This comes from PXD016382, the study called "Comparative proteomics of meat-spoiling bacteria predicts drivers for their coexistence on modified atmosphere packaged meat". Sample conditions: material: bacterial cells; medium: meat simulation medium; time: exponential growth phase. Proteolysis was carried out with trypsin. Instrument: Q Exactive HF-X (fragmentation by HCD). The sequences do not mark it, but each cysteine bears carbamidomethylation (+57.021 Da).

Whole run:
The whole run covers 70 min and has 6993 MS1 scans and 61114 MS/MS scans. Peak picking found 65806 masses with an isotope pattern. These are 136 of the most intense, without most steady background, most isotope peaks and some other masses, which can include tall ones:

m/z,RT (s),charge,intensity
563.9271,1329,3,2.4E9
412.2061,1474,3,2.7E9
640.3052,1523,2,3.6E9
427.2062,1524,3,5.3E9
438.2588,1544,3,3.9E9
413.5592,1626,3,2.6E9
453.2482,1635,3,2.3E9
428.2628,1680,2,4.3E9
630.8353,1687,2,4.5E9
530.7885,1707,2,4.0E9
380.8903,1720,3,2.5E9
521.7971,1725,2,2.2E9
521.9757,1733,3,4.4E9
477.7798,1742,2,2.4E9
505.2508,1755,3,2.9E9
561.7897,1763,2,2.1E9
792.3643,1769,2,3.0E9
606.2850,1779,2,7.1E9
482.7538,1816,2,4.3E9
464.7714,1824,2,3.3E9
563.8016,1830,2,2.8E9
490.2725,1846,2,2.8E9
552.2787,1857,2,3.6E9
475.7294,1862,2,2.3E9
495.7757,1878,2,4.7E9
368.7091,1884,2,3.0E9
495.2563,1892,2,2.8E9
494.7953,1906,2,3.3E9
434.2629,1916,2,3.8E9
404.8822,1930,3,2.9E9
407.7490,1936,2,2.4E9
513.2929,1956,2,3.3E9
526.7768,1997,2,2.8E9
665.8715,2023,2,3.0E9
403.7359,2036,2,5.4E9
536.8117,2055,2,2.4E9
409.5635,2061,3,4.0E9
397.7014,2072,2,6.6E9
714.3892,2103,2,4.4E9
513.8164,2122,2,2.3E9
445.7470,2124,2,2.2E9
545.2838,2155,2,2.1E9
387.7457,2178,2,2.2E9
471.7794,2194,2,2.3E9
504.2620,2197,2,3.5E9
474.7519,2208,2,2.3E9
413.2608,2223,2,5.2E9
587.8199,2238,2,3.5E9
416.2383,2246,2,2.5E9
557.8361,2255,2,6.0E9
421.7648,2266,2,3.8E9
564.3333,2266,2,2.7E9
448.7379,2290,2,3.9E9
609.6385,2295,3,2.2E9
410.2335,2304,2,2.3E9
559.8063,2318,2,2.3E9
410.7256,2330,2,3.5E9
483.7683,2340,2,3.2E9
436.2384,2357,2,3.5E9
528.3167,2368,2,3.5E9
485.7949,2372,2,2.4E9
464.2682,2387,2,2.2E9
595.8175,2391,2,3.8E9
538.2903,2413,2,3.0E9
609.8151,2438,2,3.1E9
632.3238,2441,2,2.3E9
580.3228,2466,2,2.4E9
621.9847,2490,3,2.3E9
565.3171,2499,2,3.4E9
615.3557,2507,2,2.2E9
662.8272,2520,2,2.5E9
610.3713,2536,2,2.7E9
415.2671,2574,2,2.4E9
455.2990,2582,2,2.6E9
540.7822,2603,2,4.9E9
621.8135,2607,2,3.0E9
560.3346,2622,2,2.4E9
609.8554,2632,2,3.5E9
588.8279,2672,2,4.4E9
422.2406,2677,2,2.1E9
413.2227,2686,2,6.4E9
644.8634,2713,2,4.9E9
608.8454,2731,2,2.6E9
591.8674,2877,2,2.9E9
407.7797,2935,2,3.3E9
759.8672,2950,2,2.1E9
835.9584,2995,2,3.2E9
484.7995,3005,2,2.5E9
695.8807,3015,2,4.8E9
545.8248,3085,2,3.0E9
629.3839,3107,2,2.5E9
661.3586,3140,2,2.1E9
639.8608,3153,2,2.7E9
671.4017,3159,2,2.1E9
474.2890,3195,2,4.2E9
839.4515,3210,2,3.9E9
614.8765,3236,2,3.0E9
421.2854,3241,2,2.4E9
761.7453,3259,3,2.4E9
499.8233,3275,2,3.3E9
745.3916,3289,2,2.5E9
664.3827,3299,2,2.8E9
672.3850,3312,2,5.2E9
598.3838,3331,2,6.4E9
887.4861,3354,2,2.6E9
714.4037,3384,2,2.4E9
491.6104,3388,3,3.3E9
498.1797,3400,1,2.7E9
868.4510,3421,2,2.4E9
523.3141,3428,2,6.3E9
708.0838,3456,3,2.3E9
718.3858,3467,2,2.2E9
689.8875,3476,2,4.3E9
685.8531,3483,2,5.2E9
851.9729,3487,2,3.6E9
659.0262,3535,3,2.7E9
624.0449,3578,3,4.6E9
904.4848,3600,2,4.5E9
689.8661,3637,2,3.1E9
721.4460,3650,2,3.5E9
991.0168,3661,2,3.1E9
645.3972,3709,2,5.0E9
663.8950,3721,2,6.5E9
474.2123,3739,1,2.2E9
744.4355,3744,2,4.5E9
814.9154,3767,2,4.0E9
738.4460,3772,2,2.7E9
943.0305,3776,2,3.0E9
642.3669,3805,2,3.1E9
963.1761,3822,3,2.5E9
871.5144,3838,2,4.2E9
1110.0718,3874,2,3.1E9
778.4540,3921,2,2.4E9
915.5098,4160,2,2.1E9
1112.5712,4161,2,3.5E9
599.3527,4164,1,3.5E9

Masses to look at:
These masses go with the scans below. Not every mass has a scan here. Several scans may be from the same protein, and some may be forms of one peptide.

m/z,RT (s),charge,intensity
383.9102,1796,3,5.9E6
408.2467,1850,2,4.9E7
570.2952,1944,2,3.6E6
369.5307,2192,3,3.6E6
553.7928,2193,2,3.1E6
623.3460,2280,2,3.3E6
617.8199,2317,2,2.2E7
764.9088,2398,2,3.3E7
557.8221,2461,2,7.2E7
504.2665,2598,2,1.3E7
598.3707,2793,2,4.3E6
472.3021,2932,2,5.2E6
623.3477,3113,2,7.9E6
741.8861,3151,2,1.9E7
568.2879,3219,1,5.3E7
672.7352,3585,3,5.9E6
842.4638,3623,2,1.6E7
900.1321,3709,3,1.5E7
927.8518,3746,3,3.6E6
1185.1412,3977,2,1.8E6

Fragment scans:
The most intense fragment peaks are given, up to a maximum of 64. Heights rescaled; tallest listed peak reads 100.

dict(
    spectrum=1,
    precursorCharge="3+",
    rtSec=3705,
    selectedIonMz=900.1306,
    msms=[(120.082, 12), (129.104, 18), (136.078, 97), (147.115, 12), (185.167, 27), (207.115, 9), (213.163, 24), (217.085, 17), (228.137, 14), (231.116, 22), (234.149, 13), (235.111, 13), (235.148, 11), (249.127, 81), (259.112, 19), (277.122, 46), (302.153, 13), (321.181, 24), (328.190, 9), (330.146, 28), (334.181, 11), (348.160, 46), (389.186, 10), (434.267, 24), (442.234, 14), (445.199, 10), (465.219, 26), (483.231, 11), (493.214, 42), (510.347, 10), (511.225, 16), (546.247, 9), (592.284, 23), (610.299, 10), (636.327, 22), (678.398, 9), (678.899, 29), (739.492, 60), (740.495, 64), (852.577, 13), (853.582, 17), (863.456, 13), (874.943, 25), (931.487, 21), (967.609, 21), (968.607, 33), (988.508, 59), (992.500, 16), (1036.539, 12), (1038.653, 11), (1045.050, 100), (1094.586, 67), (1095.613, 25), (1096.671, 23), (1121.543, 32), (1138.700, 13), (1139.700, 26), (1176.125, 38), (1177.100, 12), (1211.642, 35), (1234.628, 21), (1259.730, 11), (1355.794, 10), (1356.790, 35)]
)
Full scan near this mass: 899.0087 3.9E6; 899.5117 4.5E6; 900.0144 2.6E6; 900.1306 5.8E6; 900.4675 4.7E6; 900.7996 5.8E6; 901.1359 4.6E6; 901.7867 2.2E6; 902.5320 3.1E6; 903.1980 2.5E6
What it could be:
1. EFAYVLNIEEQKIEENLSDLSSK, 99%
Source protein: Universal stress protein (MX635_13115, A0AAW8RCX4)
Explained peaks:
120.08  immonium F
129.10  y1-H2O
136.08  immonium Y
147.12  y1
207.12  int. AY-CO
228.14  int. LN
234.15  y2
235.11  int. AY
249.13  a2
259.11  b2-H2O
277.12  b2
321.18  y3
330.15  b3-H2O
334.18  int. AYV
348.16  b3
434.27  y4
483.23  a4
493.21  b4-H2O
511.23  b4
592.28  b5-H2O
610.30  b5
636.33  y6
863.46  y8
874.94  y15^2
931.49  y16^2
988.51  y17^2
992.50  y9
1036.54  y18-NH3^2
1045.05  y18^2
1094.59  y19^2
1121.54  y10
1176.13  y20^2
1211.64  y21^2
1234.63  y11
Probable second peptide in the scan: VIDNPYQDIPLAAVLR/2 at m/z 899.01, with b2 213.16, b3 328.19, b4 442.23, y7 739.49, y8 852.58, y9 967.61, y12 1355.79

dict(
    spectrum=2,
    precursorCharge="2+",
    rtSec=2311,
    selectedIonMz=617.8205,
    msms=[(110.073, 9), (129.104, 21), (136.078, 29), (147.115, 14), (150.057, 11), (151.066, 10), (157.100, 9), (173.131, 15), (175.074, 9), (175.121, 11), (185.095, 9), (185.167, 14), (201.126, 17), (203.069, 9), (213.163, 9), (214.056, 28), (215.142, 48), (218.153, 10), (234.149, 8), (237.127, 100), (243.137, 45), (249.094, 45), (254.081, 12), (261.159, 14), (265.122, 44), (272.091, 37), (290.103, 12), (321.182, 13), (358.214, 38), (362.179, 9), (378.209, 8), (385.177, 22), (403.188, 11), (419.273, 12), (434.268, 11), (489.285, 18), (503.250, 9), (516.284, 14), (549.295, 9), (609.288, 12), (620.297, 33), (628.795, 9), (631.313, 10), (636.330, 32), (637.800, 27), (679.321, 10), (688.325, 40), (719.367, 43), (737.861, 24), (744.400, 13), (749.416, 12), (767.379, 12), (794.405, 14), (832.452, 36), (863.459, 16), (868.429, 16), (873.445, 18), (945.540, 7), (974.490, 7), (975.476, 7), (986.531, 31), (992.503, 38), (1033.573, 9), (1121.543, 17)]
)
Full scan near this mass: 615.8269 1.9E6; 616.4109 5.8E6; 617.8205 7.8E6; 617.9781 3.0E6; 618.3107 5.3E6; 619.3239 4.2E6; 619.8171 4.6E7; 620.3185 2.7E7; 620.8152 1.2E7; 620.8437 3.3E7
Against scan 1, this peptide measures about 1463.74 Da lighter. The peaks in common include that scan's y1, y2, y3, y4, y6, y8, y9 and y10.
What it could be:
1. IEENLSDLSSK, 99%
Source protein: Universal stress protein (MX635_13115, A0AAW8RCX4)
Explained peaks:
129.10  y1-H2O
147.12  y1
215.14  a2
234.15  y2
243.14  b2
321.18  y3
403.19  int. SDLS
434.27  y4
549.30  y5
636.33  y6
749.42  y7
863.46  y8
974.49  y9-H2O
975.48  y9-NH3
992.50  y9
1121.54  y10
Probable second peptide in the scan: TM[+15.9949]IELDGTPNK/2 at m/z 617.81, with b2 249.09, y2 261.16, y3 358.21, b3 362.18, y5 516.28, y6 631.31, y7 744.40, y8 873.45, y9 986.53

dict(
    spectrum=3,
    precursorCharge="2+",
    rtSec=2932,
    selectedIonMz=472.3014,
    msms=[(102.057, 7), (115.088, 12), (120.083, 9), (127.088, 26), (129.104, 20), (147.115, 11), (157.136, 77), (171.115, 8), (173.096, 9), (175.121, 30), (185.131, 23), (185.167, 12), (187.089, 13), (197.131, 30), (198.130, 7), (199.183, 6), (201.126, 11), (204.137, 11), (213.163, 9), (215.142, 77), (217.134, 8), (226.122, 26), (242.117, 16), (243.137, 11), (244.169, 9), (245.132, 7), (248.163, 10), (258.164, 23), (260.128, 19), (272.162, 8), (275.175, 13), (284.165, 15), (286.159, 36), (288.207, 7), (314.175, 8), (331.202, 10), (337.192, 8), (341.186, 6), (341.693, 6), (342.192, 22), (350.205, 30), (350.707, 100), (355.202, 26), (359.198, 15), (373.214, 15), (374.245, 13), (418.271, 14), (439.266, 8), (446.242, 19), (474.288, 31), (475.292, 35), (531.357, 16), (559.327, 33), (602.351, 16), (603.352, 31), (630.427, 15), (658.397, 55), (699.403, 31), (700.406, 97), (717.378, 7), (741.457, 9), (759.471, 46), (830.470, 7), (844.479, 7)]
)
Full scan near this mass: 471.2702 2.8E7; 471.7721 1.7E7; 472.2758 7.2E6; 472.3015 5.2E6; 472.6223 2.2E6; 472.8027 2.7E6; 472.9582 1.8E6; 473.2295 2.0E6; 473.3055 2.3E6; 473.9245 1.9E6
What it could be:
1. AIEVLGLTK, 99%
Source protein: ABC transporter ATP-binding protein (CKN69_07625, A0A7Z8CZ40)
Explained peaks:
102.06  immonium E
129.10  y1-H2O
147.12  y1
157.14  a2
185.13  b2
201.13  y4-NH3^2
248.16  y2
314.18  b3
418.27  y4
531.36  y5
630.43  y6
741.46  y7-H2O
759.47  y7
Probable second peptide in the scan: VWVIGVDR/2 at m/z 472.28, with y1 175.12, b2 286.16, y4 446.24, y5 559.33, y6 658.40, y7 844.48

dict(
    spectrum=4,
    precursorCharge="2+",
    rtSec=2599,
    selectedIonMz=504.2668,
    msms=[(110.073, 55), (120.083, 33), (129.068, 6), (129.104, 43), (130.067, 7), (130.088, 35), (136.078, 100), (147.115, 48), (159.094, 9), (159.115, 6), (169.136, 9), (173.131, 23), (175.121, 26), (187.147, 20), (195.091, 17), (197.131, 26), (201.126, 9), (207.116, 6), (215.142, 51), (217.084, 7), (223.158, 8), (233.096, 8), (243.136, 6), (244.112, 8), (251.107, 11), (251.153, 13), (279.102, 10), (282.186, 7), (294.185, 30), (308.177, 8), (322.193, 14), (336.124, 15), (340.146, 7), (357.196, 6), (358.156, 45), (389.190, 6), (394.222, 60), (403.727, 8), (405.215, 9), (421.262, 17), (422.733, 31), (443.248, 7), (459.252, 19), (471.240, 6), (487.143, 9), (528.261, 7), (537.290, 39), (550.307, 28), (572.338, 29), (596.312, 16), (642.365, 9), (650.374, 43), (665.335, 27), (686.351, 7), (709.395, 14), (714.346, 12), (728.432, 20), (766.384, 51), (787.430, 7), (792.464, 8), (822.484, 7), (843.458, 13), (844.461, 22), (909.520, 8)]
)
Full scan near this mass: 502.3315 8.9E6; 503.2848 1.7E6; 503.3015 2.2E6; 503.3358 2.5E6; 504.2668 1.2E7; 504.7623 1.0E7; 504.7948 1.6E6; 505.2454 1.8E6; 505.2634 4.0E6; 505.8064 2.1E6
What it could be:
1. YGHLGWFK, 99%
Source protein: Peptide transporter (CKN69_12365, A0A5F0MCX7)
Explained peaks:
110.07  immonium H
120.08  immonium F
129.10  y1-H2O
130.09  y1-NH3
136.08  immonium Y
147.12  y1
159.09  immonium W
195.09  int. GH
223.16  int. HL-CO
244.11  int. GW
251.15  int. HL
294.19  y2
308.18  int. GHL
340.15  b3-H2O
357.20  int. LGW
358.16  b3
394.22  y6^2
422.73  y7^2
443.25  a4
471.24  b4
528.26  b5
537.29  y4
650.37  y5
686.35  a6
714.35  b6
787.43  y6
844.46  y7
Probable second peptide in the scan: VSLLGQYTK/2 at m/z 504.80, with y5 596.31, y6 709.40, y7 822.48, y8 909.52

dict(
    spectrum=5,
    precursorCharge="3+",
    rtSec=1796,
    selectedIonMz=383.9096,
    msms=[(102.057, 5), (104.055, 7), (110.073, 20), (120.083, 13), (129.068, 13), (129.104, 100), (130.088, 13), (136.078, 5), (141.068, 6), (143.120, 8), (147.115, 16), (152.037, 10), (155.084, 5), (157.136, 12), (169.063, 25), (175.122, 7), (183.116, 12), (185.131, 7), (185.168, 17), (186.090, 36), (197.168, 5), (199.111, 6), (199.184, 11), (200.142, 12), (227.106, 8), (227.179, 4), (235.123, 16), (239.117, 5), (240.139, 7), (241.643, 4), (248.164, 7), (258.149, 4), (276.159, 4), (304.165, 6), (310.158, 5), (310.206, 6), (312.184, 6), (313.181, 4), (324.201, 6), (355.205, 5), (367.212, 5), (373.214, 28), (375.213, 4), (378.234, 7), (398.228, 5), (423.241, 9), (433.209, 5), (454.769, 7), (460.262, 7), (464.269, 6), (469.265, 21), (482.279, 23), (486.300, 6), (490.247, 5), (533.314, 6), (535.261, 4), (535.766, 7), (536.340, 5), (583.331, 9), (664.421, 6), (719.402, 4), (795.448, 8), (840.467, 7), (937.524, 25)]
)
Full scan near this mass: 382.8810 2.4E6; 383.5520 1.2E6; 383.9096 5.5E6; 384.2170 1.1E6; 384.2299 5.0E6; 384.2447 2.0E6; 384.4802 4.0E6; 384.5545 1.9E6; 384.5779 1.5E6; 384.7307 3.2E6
What it could be:
1. KLIATHIPEK, 99%
Source protein: Universal stress protein (MX635_13115, A0AAW8RCX4)
Explained peaks:
102.06  immonium E
110.07  immonium H
129.10  y1-H2O
130.09  y1-NH3
147.12  y1
258.15  y2-H2O
276.16  y2
310.16  int. ATH
312.18  y5^2
324.20  b6-NH3^2
355.21  y3-H2O
373.21  y3
378.23  prec-NH3^3
398.23  y7^2
423.24  int. IATH
454.77  y8^2
486.30  y4
664.42  b6
795.45  y7
Probable second peptide in the scan: GQVIAKPGSITPHTK/4 at m/z 384.23, with b2 186.09, y2 248.16, y4 482.28, y5 583.33, y8 840.47, y9 937.52

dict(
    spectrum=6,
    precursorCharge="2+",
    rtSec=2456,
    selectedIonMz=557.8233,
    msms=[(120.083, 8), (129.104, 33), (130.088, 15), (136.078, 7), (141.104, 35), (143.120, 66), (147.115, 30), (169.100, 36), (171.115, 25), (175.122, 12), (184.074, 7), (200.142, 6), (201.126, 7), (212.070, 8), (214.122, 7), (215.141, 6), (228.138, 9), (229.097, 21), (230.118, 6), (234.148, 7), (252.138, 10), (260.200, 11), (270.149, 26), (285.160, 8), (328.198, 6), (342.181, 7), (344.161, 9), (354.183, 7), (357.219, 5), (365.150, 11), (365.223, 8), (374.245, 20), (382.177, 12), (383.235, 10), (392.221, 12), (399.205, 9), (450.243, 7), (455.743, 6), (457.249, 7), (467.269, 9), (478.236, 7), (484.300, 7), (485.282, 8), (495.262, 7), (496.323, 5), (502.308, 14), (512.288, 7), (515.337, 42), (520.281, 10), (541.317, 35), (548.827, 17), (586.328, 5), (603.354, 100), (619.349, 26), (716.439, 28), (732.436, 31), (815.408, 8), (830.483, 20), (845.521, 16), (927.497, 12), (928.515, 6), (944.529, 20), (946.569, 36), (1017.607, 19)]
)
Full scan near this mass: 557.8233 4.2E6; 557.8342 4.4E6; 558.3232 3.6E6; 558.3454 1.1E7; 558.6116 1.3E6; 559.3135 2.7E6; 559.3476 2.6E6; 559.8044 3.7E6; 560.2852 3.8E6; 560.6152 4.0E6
What it could be:
1. GLNNITQNLK, 99%
Source protein: Universal stress protein (MX635_13115, A0AAW8RCX4)
Explained peaks:
129.10  y1-H2O
130.09  y1-NH3
143.12  a2
147.12  y1
171.12  b2
260.20  y2
285.16  b3
342.18  int. LNN
344.16  int. TQN
357.22  y3-NH3
374.25  y3
382.18  b4-NH3
399.21  b4
457.25  int. NITQ
485.28  y4-NH3
495.26  b5-NH3
502.31  y4
512.29  b5
586.33  y5-NH3
603.35  y5
716.44  y6
830.48  y7
927.50  y8-NH3
944.53  y8

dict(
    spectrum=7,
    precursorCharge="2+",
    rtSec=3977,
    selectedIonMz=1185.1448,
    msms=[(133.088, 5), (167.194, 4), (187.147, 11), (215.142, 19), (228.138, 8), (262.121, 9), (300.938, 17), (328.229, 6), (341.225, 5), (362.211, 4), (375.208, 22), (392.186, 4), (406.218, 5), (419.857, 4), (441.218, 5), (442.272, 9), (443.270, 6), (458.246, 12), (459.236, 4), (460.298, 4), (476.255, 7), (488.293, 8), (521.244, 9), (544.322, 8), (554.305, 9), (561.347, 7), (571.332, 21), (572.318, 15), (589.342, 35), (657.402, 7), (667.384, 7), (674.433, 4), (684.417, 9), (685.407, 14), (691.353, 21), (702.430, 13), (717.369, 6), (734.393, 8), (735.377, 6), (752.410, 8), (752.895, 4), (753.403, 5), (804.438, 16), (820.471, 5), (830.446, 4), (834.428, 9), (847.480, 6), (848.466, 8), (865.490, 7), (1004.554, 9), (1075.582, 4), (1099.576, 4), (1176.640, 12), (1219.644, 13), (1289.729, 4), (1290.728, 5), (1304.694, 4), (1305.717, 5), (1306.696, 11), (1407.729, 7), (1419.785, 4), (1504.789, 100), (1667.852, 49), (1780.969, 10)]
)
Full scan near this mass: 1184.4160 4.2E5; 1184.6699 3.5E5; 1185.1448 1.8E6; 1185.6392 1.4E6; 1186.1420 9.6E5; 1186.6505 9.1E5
What it could be:
1. TLLNFIYPTSGSASILGLDCVK, 99%
Source protein: ABC transporter ATP-binding protein (CKN69_07625, A0A7Z8CZ40)
Explained peaks:
187.15  a2
215.14  b2
228.14  int. LN
262.12  int. NF
328.23  b3
341.23  int. LLN
375.21  int. LNF
406.22  y3
442.27  b4
488.29  int. LLNF
521.24  y4
561.35  a5
571.33  b5-H2O
572.32  b5-NH3
589.34  b5
674.43  a6
684.42  b6-H2O
685.41  b6-NH3
691.35  y6
702.43  b6
752.90  y15^2
753.40  y15^2 isotope
804.44  y7
834.43  y16^2
847.48  b7-H2O
848.47  b7-NH3
865.49  b7
1004.55  y9
1075.58  y10
1176.64  prec-NH3^2
1219.64  y12
1306.70  y13
1407.73  y14
1504.79  y15
1667.85  y16

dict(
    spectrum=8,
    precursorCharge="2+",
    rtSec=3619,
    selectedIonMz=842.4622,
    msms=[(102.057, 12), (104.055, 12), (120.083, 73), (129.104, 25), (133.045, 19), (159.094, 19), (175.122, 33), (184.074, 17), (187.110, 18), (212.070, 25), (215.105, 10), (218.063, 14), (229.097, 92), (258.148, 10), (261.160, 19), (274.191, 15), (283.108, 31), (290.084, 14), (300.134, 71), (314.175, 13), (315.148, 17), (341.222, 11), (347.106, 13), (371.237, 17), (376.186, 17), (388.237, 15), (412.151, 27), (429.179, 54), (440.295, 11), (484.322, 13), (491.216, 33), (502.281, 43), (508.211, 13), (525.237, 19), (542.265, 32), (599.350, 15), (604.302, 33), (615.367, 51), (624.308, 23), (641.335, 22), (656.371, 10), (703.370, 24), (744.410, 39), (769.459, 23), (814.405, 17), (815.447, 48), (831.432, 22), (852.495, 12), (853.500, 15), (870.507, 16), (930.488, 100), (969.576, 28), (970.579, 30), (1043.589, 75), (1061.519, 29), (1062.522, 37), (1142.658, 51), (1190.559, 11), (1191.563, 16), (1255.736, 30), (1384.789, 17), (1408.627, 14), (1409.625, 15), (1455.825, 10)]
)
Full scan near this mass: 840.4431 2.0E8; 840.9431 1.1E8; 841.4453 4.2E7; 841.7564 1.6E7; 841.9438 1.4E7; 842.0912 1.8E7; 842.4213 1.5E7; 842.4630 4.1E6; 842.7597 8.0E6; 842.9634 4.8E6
What it could be:
1. NNAELVIVQVLDDNK, 99%
Source protein: Universal stress protein (MX635_13115, A0AAW8RCX4)
Explained peaks:
102.06  immonium E
129.10  y1-H2O
212.07  b2-NH3
229.10  b2
261.16  y2
283.11  b3-NH3
300.13  b3
314.18  int. AEL
341.22  int. IVQ
376.19  y3
412.15  b4-NH3
429.18  b4
440.30  int. VIVQ
491.22  y4
525.24  b5-NH3
542.27  b5
604.30  y5
624.31  b6-NH3
641.34  b6
703.37  y6
814.41  y7-NH3
831.43  y7
1043.59  y9
1142.66  y10
1255.74  y11
1384.79  y12
1455.83  y13
Probable second peptide in the scan: KEIIDGITVFGCEMDAELNNVR/3 at m/z 841.76, with y1 175.12, b2 258.15, y2 274.19, b3 371.24, y3 388.24, b4 484.32, y4 502.28, b5 599.35, y5 615.37, b6 656.37, y6 744.41, b7 769.46, y7 815.45, b8 870.51, b9 969.58, y9 1061.52, y10 1190.56

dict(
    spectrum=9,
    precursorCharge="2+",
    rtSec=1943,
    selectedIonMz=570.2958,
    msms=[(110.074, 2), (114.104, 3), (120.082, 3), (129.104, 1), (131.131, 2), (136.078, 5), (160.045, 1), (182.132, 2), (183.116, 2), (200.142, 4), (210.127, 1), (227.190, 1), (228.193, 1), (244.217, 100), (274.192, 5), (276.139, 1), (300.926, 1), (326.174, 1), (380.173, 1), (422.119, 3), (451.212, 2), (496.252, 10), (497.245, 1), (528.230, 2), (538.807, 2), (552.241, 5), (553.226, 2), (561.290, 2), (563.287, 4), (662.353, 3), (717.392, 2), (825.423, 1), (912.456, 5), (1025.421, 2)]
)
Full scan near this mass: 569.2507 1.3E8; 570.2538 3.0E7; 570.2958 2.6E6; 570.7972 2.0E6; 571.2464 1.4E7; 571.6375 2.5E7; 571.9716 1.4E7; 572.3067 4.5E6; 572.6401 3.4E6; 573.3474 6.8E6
What it could be:
1. QVSYVSSDVR, 99%
Source protein: ABC transporter ATP-binding protein (CKN69_07625, A0A7Z8CZ40)
Explained peaks:
136.08  immonium Y
200.14  a2
210.13  b2-H2O
274.19  y2
561.29  prec-H2O^2
563.29  y5
662.35  y6
825.42  y7
912.46  y8

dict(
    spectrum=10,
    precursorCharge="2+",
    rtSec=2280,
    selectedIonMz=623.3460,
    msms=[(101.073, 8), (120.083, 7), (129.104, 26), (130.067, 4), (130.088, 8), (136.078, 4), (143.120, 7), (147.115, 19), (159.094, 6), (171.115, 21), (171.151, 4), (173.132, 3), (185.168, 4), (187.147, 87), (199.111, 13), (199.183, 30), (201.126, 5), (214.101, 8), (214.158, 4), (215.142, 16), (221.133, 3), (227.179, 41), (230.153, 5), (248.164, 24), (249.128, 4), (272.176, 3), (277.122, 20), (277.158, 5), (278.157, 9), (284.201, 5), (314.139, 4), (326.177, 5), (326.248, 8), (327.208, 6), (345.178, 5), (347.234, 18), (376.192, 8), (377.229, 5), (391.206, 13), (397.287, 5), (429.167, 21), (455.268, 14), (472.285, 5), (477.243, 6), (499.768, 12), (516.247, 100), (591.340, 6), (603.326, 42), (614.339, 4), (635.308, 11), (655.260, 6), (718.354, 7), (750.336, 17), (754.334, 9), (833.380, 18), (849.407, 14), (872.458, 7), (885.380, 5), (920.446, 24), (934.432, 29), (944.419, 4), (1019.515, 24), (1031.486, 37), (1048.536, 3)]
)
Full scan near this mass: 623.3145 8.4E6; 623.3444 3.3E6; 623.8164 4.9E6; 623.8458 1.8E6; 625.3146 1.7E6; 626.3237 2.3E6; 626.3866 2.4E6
What it could be:
1. ILVAVDGSEQSK, 99%
Source protein: Universal stress protein (MX635_13115, A0AAW8RCX4)
Explained peaks:
101.07  immonium Q
129.10  y1-H2O
130.09  y1-NH3
147.12  y1
199.18  a2
227.18  b2
284.20  int. LVA
326.25  b3
345.18  y3-NH3
397.29  b4
614.34  prec-H2O^2
635.31  y6
750.34  y7
849.41  y8
920.45  y9
1019.52  y10

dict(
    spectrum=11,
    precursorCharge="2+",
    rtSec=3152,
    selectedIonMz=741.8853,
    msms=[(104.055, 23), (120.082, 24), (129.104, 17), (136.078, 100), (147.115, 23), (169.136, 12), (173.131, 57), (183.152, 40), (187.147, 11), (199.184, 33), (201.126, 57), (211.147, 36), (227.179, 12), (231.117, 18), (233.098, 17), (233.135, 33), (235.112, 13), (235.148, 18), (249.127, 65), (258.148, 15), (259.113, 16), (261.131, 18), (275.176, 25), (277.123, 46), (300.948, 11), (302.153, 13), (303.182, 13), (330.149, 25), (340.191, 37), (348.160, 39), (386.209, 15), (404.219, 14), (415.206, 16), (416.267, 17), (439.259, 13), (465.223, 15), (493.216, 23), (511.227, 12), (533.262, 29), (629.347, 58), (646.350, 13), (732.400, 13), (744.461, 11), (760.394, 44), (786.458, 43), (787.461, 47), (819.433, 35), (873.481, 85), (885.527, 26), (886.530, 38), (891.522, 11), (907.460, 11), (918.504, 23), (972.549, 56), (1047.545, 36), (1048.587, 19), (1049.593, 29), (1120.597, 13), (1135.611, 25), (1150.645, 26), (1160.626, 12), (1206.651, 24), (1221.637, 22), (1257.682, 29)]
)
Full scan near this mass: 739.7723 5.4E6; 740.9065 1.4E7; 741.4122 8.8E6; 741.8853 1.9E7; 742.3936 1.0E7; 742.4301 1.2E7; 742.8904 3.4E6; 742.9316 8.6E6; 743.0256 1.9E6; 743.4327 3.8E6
Against scan 1, the neutral mass is about 1215.61 Da lighter. The peaks in common include that scan's b2, b3, b4 and y1.
What it could be:
1. EFAYVLNIEEQK, 99%
Source protein: Universal stress protein (MX635_13115, A0AAW8RCX4)
Explained peaks:
120.08  immonium F
129.10  y1-H2O
136.08  immonium Y
147.12  y1
235.11  int. AY
249.13  a2
258.15  y2-NH3
259.11  b2-H2O
275.18  y2
277.12  b2
330.15  b3-H2O
348.16  b3
386.21  y3-H2O
404.22  y3
493.22  b4-H2O
511.23  b4
533.26  y4
646.35  y5
760.39  y6
873.48  y7
972.55  y8
1135.61  y9
1206.65  y10
Probable second peptide in the scan: IIPLEVSSALADQK/2 at m/z 742.43, with b2 227.18, y7 732.40, y8 819.43, y9 918.50, y10 1047.55, y11 1160.63, y12 1257.68

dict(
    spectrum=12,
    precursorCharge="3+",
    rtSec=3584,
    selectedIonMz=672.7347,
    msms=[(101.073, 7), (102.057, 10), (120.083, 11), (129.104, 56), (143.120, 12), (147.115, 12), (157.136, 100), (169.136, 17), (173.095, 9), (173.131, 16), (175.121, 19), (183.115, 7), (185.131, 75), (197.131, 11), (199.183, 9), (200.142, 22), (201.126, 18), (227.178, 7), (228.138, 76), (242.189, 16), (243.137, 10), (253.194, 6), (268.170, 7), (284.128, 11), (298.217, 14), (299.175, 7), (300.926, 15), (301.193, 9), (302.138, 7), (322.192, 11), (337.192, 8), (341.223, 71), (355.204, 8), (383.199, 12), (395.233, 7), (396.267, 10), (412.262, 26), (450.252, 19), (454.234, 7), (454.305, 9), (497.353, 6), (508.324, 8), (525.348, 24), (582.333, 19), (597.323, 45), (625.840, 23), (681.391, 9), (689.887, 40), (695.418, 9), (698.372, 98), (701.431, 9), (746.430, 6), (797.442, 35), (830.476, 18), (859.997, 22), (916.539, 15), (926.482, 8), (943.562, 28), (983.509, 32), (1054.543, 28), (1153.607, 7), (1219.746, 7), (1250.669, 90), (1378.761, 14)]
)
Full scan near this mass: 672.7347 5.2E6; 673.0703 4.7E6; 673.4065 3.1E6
What it could be:
1. AIINLIKPVAGEVTFQFR, 99%
Source protein: Peptide transporter (CKN69_12365, A0A5F0MCX7)
Explained peaks:
101.07  immonium Q
102.06  immonium E
120.08  immonium F
157.14  a2
169.14  int. PV-CO
173.13  int. VT-CO
175.12  y1
183.12  int. VT-H2O
185.13  b2
197.13  int. PV
199.18  int. II-CO
200.14  int. IN-CO
201.13  int. VT
227.18  int. II
228.14  int. IN
242.19  int. IK
268.17  int. PVA
298.22  b3
322.19  y2
341.22  int. IIN
395.23  b4-NH3
396.27  int. KPVA
412.26  b4
450.25  y3
454.23  int. PVAGE
454.31  int. IINL
497.35  a5
508.32  b5-NH3
525.35  b5
597.32  y4
625.84  y11^2
689.89  y12^2
698.37  y5
701.43  b14-H2O^2
746.43  y13^2
797.44  y6
860.00  y15^2
916.54  y16^2
926.48  y7
983.51  y8
1054.54  y9
1153.61  y10
1250.67  y11
1378.76  y12

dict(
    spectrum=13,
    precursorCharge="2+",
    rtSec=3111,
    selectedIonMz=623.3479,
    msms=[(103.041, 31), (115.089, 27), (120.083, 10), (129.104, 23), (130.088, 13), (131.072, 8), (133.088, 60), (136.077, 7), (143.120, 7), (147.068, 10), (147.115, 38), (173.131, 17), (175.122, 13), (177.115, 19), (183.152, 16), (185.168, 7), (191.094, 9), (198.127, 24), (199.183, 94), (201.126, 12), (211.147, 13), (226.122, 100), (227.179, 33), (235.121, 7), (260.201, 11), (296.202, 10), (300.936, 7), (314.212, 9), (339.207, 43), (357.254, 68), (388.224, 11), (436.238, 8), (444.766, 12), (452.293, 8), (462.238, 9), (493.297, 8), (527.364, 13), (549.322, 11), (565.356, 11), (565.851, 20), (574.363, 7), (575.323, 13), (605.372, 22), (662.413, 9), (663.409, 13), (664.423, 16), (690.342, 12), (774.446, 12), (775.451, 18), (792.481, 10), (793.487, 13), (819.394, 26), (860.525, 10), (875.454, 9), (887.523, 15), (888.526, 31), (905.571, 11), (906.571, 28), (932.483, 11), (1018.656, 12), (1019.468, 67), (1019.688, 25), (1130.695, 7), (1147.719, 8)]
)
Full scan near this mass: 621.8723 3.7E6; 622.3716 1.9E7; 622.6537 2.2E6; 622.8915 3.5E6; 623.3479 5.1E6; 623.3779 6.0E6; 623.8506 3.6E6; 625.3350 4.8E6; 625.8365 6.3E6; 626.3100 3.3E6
What it could be:
1. IISIEDITADR, 99%
Source protein: ABC transporter ATP-binding protein (CKN69_07625, A0A7Z8CZ40)
Explained peaks:
175.12  y1
199.18  a2
227.18  b2
296.20  b3-H2O
314.21  b3
462.24  y4
575.32  y5
819.39  y7
932.48  y8

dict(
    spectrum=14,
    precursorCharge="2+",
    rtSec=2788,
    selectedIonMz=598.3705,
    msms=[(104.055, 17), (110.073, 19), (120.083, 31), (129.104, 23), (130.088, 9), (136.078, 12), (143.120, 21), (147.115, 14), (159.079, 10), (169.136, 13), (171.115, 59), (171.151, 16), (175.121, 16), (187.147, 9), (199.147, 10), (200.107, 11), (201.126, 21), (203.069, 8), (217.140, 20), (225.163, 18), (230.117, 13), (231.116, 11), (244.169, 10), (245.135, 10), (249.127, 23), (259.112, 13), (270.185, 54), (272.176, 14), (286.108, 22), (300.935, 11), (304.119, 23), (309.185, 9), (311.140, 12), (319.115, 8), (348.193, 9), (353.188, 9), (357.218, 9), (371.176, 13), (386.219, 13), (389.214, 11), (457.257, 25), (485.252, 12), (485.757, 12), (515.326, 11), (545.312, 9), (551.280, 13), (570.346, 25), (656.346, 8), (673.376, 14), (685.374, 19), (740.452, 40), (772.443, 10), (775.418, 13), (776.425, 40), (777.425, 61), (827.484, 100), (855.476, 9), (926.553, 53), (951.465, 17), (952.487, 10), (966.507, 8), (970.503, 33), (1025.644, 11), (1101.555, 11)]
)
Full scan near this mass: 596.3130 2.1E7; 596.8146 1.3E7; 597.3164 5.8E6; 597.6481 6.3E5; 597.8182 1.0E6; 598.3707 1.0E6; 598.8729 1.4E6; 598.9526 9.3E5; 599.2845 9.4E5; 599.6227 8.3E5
What it could be:
1. VAVVSGLIANPR, 99%
Source protein: ABC transporter ATP-binding protein (CKN69_07625, A0A7Z8CZ40)
Explained peaks:
143.12  a2
171.12  b2
175.12  y1
270.19  b3
272.18  y2
357.22  int. AVVS
386.22  y3
457.26  y4
570.35  y5
740.45  y7
827.48  y8
926.55  y9

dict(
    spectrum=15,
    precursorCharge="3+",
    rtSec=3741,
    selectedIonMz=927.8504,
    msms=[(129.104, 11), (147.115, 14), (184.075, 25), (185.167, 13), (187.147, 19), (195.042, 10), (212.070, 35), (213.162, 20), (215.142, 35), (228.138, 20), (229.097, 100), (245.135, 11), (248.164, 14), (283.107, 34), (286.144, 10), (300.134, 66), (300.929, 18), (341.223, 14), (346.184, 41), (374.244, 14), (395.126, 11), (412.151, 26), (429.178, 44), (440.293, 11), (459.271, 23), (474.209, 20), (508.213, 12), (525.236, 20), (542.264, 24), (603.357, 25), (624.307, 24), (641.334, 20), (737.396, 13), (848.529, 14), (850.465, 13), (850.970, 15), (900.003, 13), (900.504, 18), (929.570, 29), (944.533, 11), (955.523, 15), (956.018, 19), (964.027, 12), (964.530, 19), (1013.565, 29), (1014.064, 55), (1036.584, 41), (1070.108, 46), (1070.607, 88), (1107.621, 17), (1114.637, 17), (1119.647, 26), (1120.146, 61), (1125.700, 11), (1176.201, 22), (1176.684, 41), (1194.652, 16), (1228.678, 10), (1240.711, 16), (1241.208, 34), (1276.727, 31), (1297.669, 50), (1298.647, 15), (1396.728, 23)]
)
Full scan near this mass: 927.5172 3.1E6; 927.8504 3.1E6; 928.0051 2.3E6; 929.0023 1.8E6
What it could be:
1. NNAELVIVQVLDDNKGLNNITQNLK picked at isotope +2, 98%
Source protein: Universal stress protein (MX635_13115, A0AAW8RCX4)
Explained peaks:
129.10  y1-H2O
147.12  y1
185.17  int. LV-CO
187.15  int. IT-CO
212.07  b2-NH3
213.16  int. LV
215.14  int. IT
228.14  int. VQ
229.10  b2
283.11  b3-NH3
300.13  b3
341.22  int. IVQ
374.24  y3
412.15  b4-NH3
429.18  b4
440.29  int. VIVQ
525.24  b5-NH3
542.26  b5
603.36  y5
624.31  b6-NH3
641.33  b6
737.40  b7-NH3
850.47  y15^2
850.97  y15^2 isotope
900.00  y16^2
900.50  y16^2 isotope
944.53  y8
955.52  y17-NH3^2
956.02  y17-NH3^2 isotope
964.03  y17^2
964.53  b9-NH3
1013.57  y18^2
1014.06  y18^2 isotope
1070.11  y19^2
1070.61  y19^2 isotope
1114.64  y10
1119.65  y20^2
1120.15  y20^2 isotope
1176.20  y21^2
1176.68  b11-NH3
1194.65  b22-H2O^2
1240.71  y22^2
1241.21  y22^2 isotope

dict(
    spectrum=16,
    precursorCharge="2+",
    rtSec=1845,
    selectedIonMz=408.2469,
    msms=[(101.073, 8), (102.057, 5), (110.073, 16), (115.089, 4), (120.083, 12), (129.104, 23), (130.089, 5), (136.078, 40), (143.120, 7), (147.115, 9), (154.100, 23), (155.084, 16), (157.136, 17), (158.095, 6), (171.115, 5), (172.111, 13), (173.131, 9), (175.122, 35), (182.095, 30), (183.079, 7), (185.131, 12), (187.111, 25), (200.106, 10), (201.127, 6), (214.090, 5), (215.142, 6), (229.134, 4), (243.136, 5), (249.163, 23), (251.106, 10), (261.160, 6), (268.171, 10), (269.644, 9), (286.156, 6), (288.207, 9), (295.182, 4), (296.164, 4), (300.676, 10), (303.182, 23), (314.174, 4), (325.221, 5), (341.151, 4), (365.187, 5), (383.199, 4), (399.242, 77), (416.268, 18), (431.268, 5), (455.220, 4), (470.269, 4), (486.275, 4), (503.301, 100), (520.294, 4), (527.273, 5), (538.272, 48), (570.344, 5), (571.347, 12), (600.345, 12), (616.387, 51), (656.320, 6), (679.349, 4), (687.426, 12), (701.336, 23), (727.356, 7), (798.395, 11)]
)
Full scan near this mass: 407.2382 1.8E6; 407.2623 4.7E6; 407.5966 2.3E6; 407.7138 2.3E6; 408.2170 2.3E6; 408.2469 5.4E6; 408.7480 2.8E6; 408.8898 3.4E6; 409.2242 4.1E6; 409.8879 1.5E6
What it could be:
1. QAISIQR, 99%
Source protein: Peptide transporter (CKN69_12365, A0A5F0MCX7)
Explained peaks:
101.07  a1
158.10  y1-NH3
172.11  a2
173.13  int. IS-CO
175.12  y1
182.10  b2-H2O
183.08  b2-NH3
200.11  b2
201.13  int. IS
286.16  y2-NH3
295.18  b3-H2O
296.16  b3-NH3
303.18  y2
383.20  b4-NH3
399.24  prec-H2O^2
416.27  y3
486.28  y4-NH3
503.30  y4
616.39  y5
687.43  y6
Probable second peptide in the scan: IALEAAEQSHR/3 at m/z 408.89, with b2 185.13, y4 527.27, y5 656.32, y6 727.36, y7 798.40

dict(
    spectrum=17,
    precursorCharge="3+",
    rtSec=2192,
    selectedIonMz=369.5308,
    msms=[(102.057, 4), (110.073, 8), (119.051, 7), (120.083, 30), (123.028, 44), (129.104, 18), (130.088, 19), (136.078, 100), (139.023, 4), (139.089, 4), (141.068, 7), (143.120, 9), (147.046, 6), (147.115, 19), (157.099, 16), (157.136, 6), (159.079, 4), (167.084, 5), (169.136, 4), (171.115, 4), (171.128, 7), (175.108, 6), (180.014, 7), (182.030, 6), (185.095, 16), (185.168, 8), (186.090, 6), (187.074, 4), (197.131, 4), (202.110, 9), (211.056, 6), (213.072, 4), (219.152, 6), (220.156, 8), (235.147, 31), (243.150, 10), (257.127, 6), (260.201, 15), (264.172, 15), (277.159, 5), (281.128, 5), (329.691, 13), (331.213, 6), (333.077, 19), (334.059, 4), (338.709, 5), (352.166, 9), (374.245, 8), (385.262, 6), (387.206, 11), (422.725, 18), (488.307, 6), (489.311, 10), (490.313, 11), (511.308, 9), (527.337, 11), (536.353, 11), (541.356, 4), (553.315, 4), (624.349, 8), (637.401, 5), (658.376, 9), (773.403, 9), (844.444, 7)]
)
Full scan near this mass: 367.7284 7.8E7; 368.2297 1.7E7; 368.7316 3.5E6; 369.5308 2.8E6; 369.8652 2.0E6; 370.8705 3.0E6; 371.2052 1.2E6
What it could be:
1. YVADFHNLK, 99%
Source protein: ABC transporter ATP-binding protein (CKN69_07625, A0A7Z8CZ40)
Explained peaks:
110.07  immonium H
120.08  immonium F
129.10  y1-H2O
130.09  y1-NH3
136.08  immonium Y
143.12  int. VA-CO
147.12  y1
159.08  int. AD-CO
171.12  int. VA
187.07  int. AD
235.15  a2
260.20  y2
329.69  y5^2
374.25  y3
387.21  y6^2
422.73  y7^2
511.31  y4
658.38  y5
773.40  y6
844.44  y7

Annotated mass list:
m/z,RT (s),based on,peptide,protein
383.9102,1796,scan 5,KLIATHIPEK,Universal stress protein (A0AAW8RCX4)
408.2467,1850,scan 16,QAISIQR,Peptide transporter (A0A5F0MCX7)
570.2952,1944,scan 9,QVSYVSSDVR,ABC transporter ATP-binding protein (A0A7Z8CZ40)
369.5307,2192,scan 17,YVADFHNLK,ABC transporter ATP-binding protein (A0A7Z8CZ40)
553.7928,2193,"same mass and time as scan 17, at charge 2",YVADFHNLK,ABC transporter ATP-binding protein (A0A7Z8CZ40)
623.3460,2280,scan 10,ILVAVDGSEQSK,Universal stress protein (A0AAW8RCX4)
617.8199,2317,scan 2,IEENLSDLSSK,Universal stress protein (A0AAW8RCX4)
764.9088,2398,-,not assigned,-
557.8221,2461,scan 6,GLNNITQNLK,Universal stress protein (A0AAW8RCX4)
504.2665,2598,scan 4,YGHLGWFK,Peptide transporter (A0A5F0MCX7)
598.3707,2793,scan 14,VAVVSGLIANPR,ABC transporter ATP-binding protein (A0A7Z8CZ40)
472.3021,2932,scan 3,AIEVLGLTK,ABC transporter ATP-binding protein (A0A7Z8CZ40)
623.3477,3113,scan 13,IISIEDITADR,ABC transporter ATP-binding protein (A0A7Z8CZ40)
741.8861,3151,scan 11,EFAYVLNIEEQK,Universal stress protein (A0AAW8RCX4)
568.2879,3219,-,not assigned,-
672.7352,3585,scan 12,AIINLIKPVAGEVTFQFR,Peptide transporter (A0A5F0MCX7)
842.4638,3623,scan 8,NNAELVIVQVLDDNK,Universal stress protein (A0AAW8RCX4)
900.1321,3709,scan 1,EFAYVLNIEEQKIEENLSDLSSK,Universal stress protein (A0AAW8RCX4)
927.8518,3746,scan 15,NNAELVIVQVLDDNKGLNNITQNLK picked at isotope +2,Universal stress protein (A0AAW8RCX4)
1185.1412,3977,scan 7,TLLNFIYPTSGSASILGLDCVK,ABC transporter ATP-binding protein (A0A7Z8CZ40)

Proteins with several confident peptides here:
- Scans 1, 2, 5, 6, 8, 10, 11 and 15: 8 peptides of Universal stress protein (MX635_13115, A0AAW8RCX4). These scans cover residues 8-19, 32-79 and 98-107 of its 148 residues.
- Scans 3, 7, 9, 13, 14 and 17: 6 peptides of ABC transporter ATP-binding protein (CKN69_07625, A0A7Z8CZ40). These scans cover residues 3-11, 48-69, 77-86, 99-107, 139-150 and 208-218 of its 295 residues.
- Scans 4, 12 and 16: 3 peptides of Peptide transporter (CKN69_12365, A0A5F0MCX7). These scans cover residues 6-12, 52-69 and 109-116 of its 253 residues.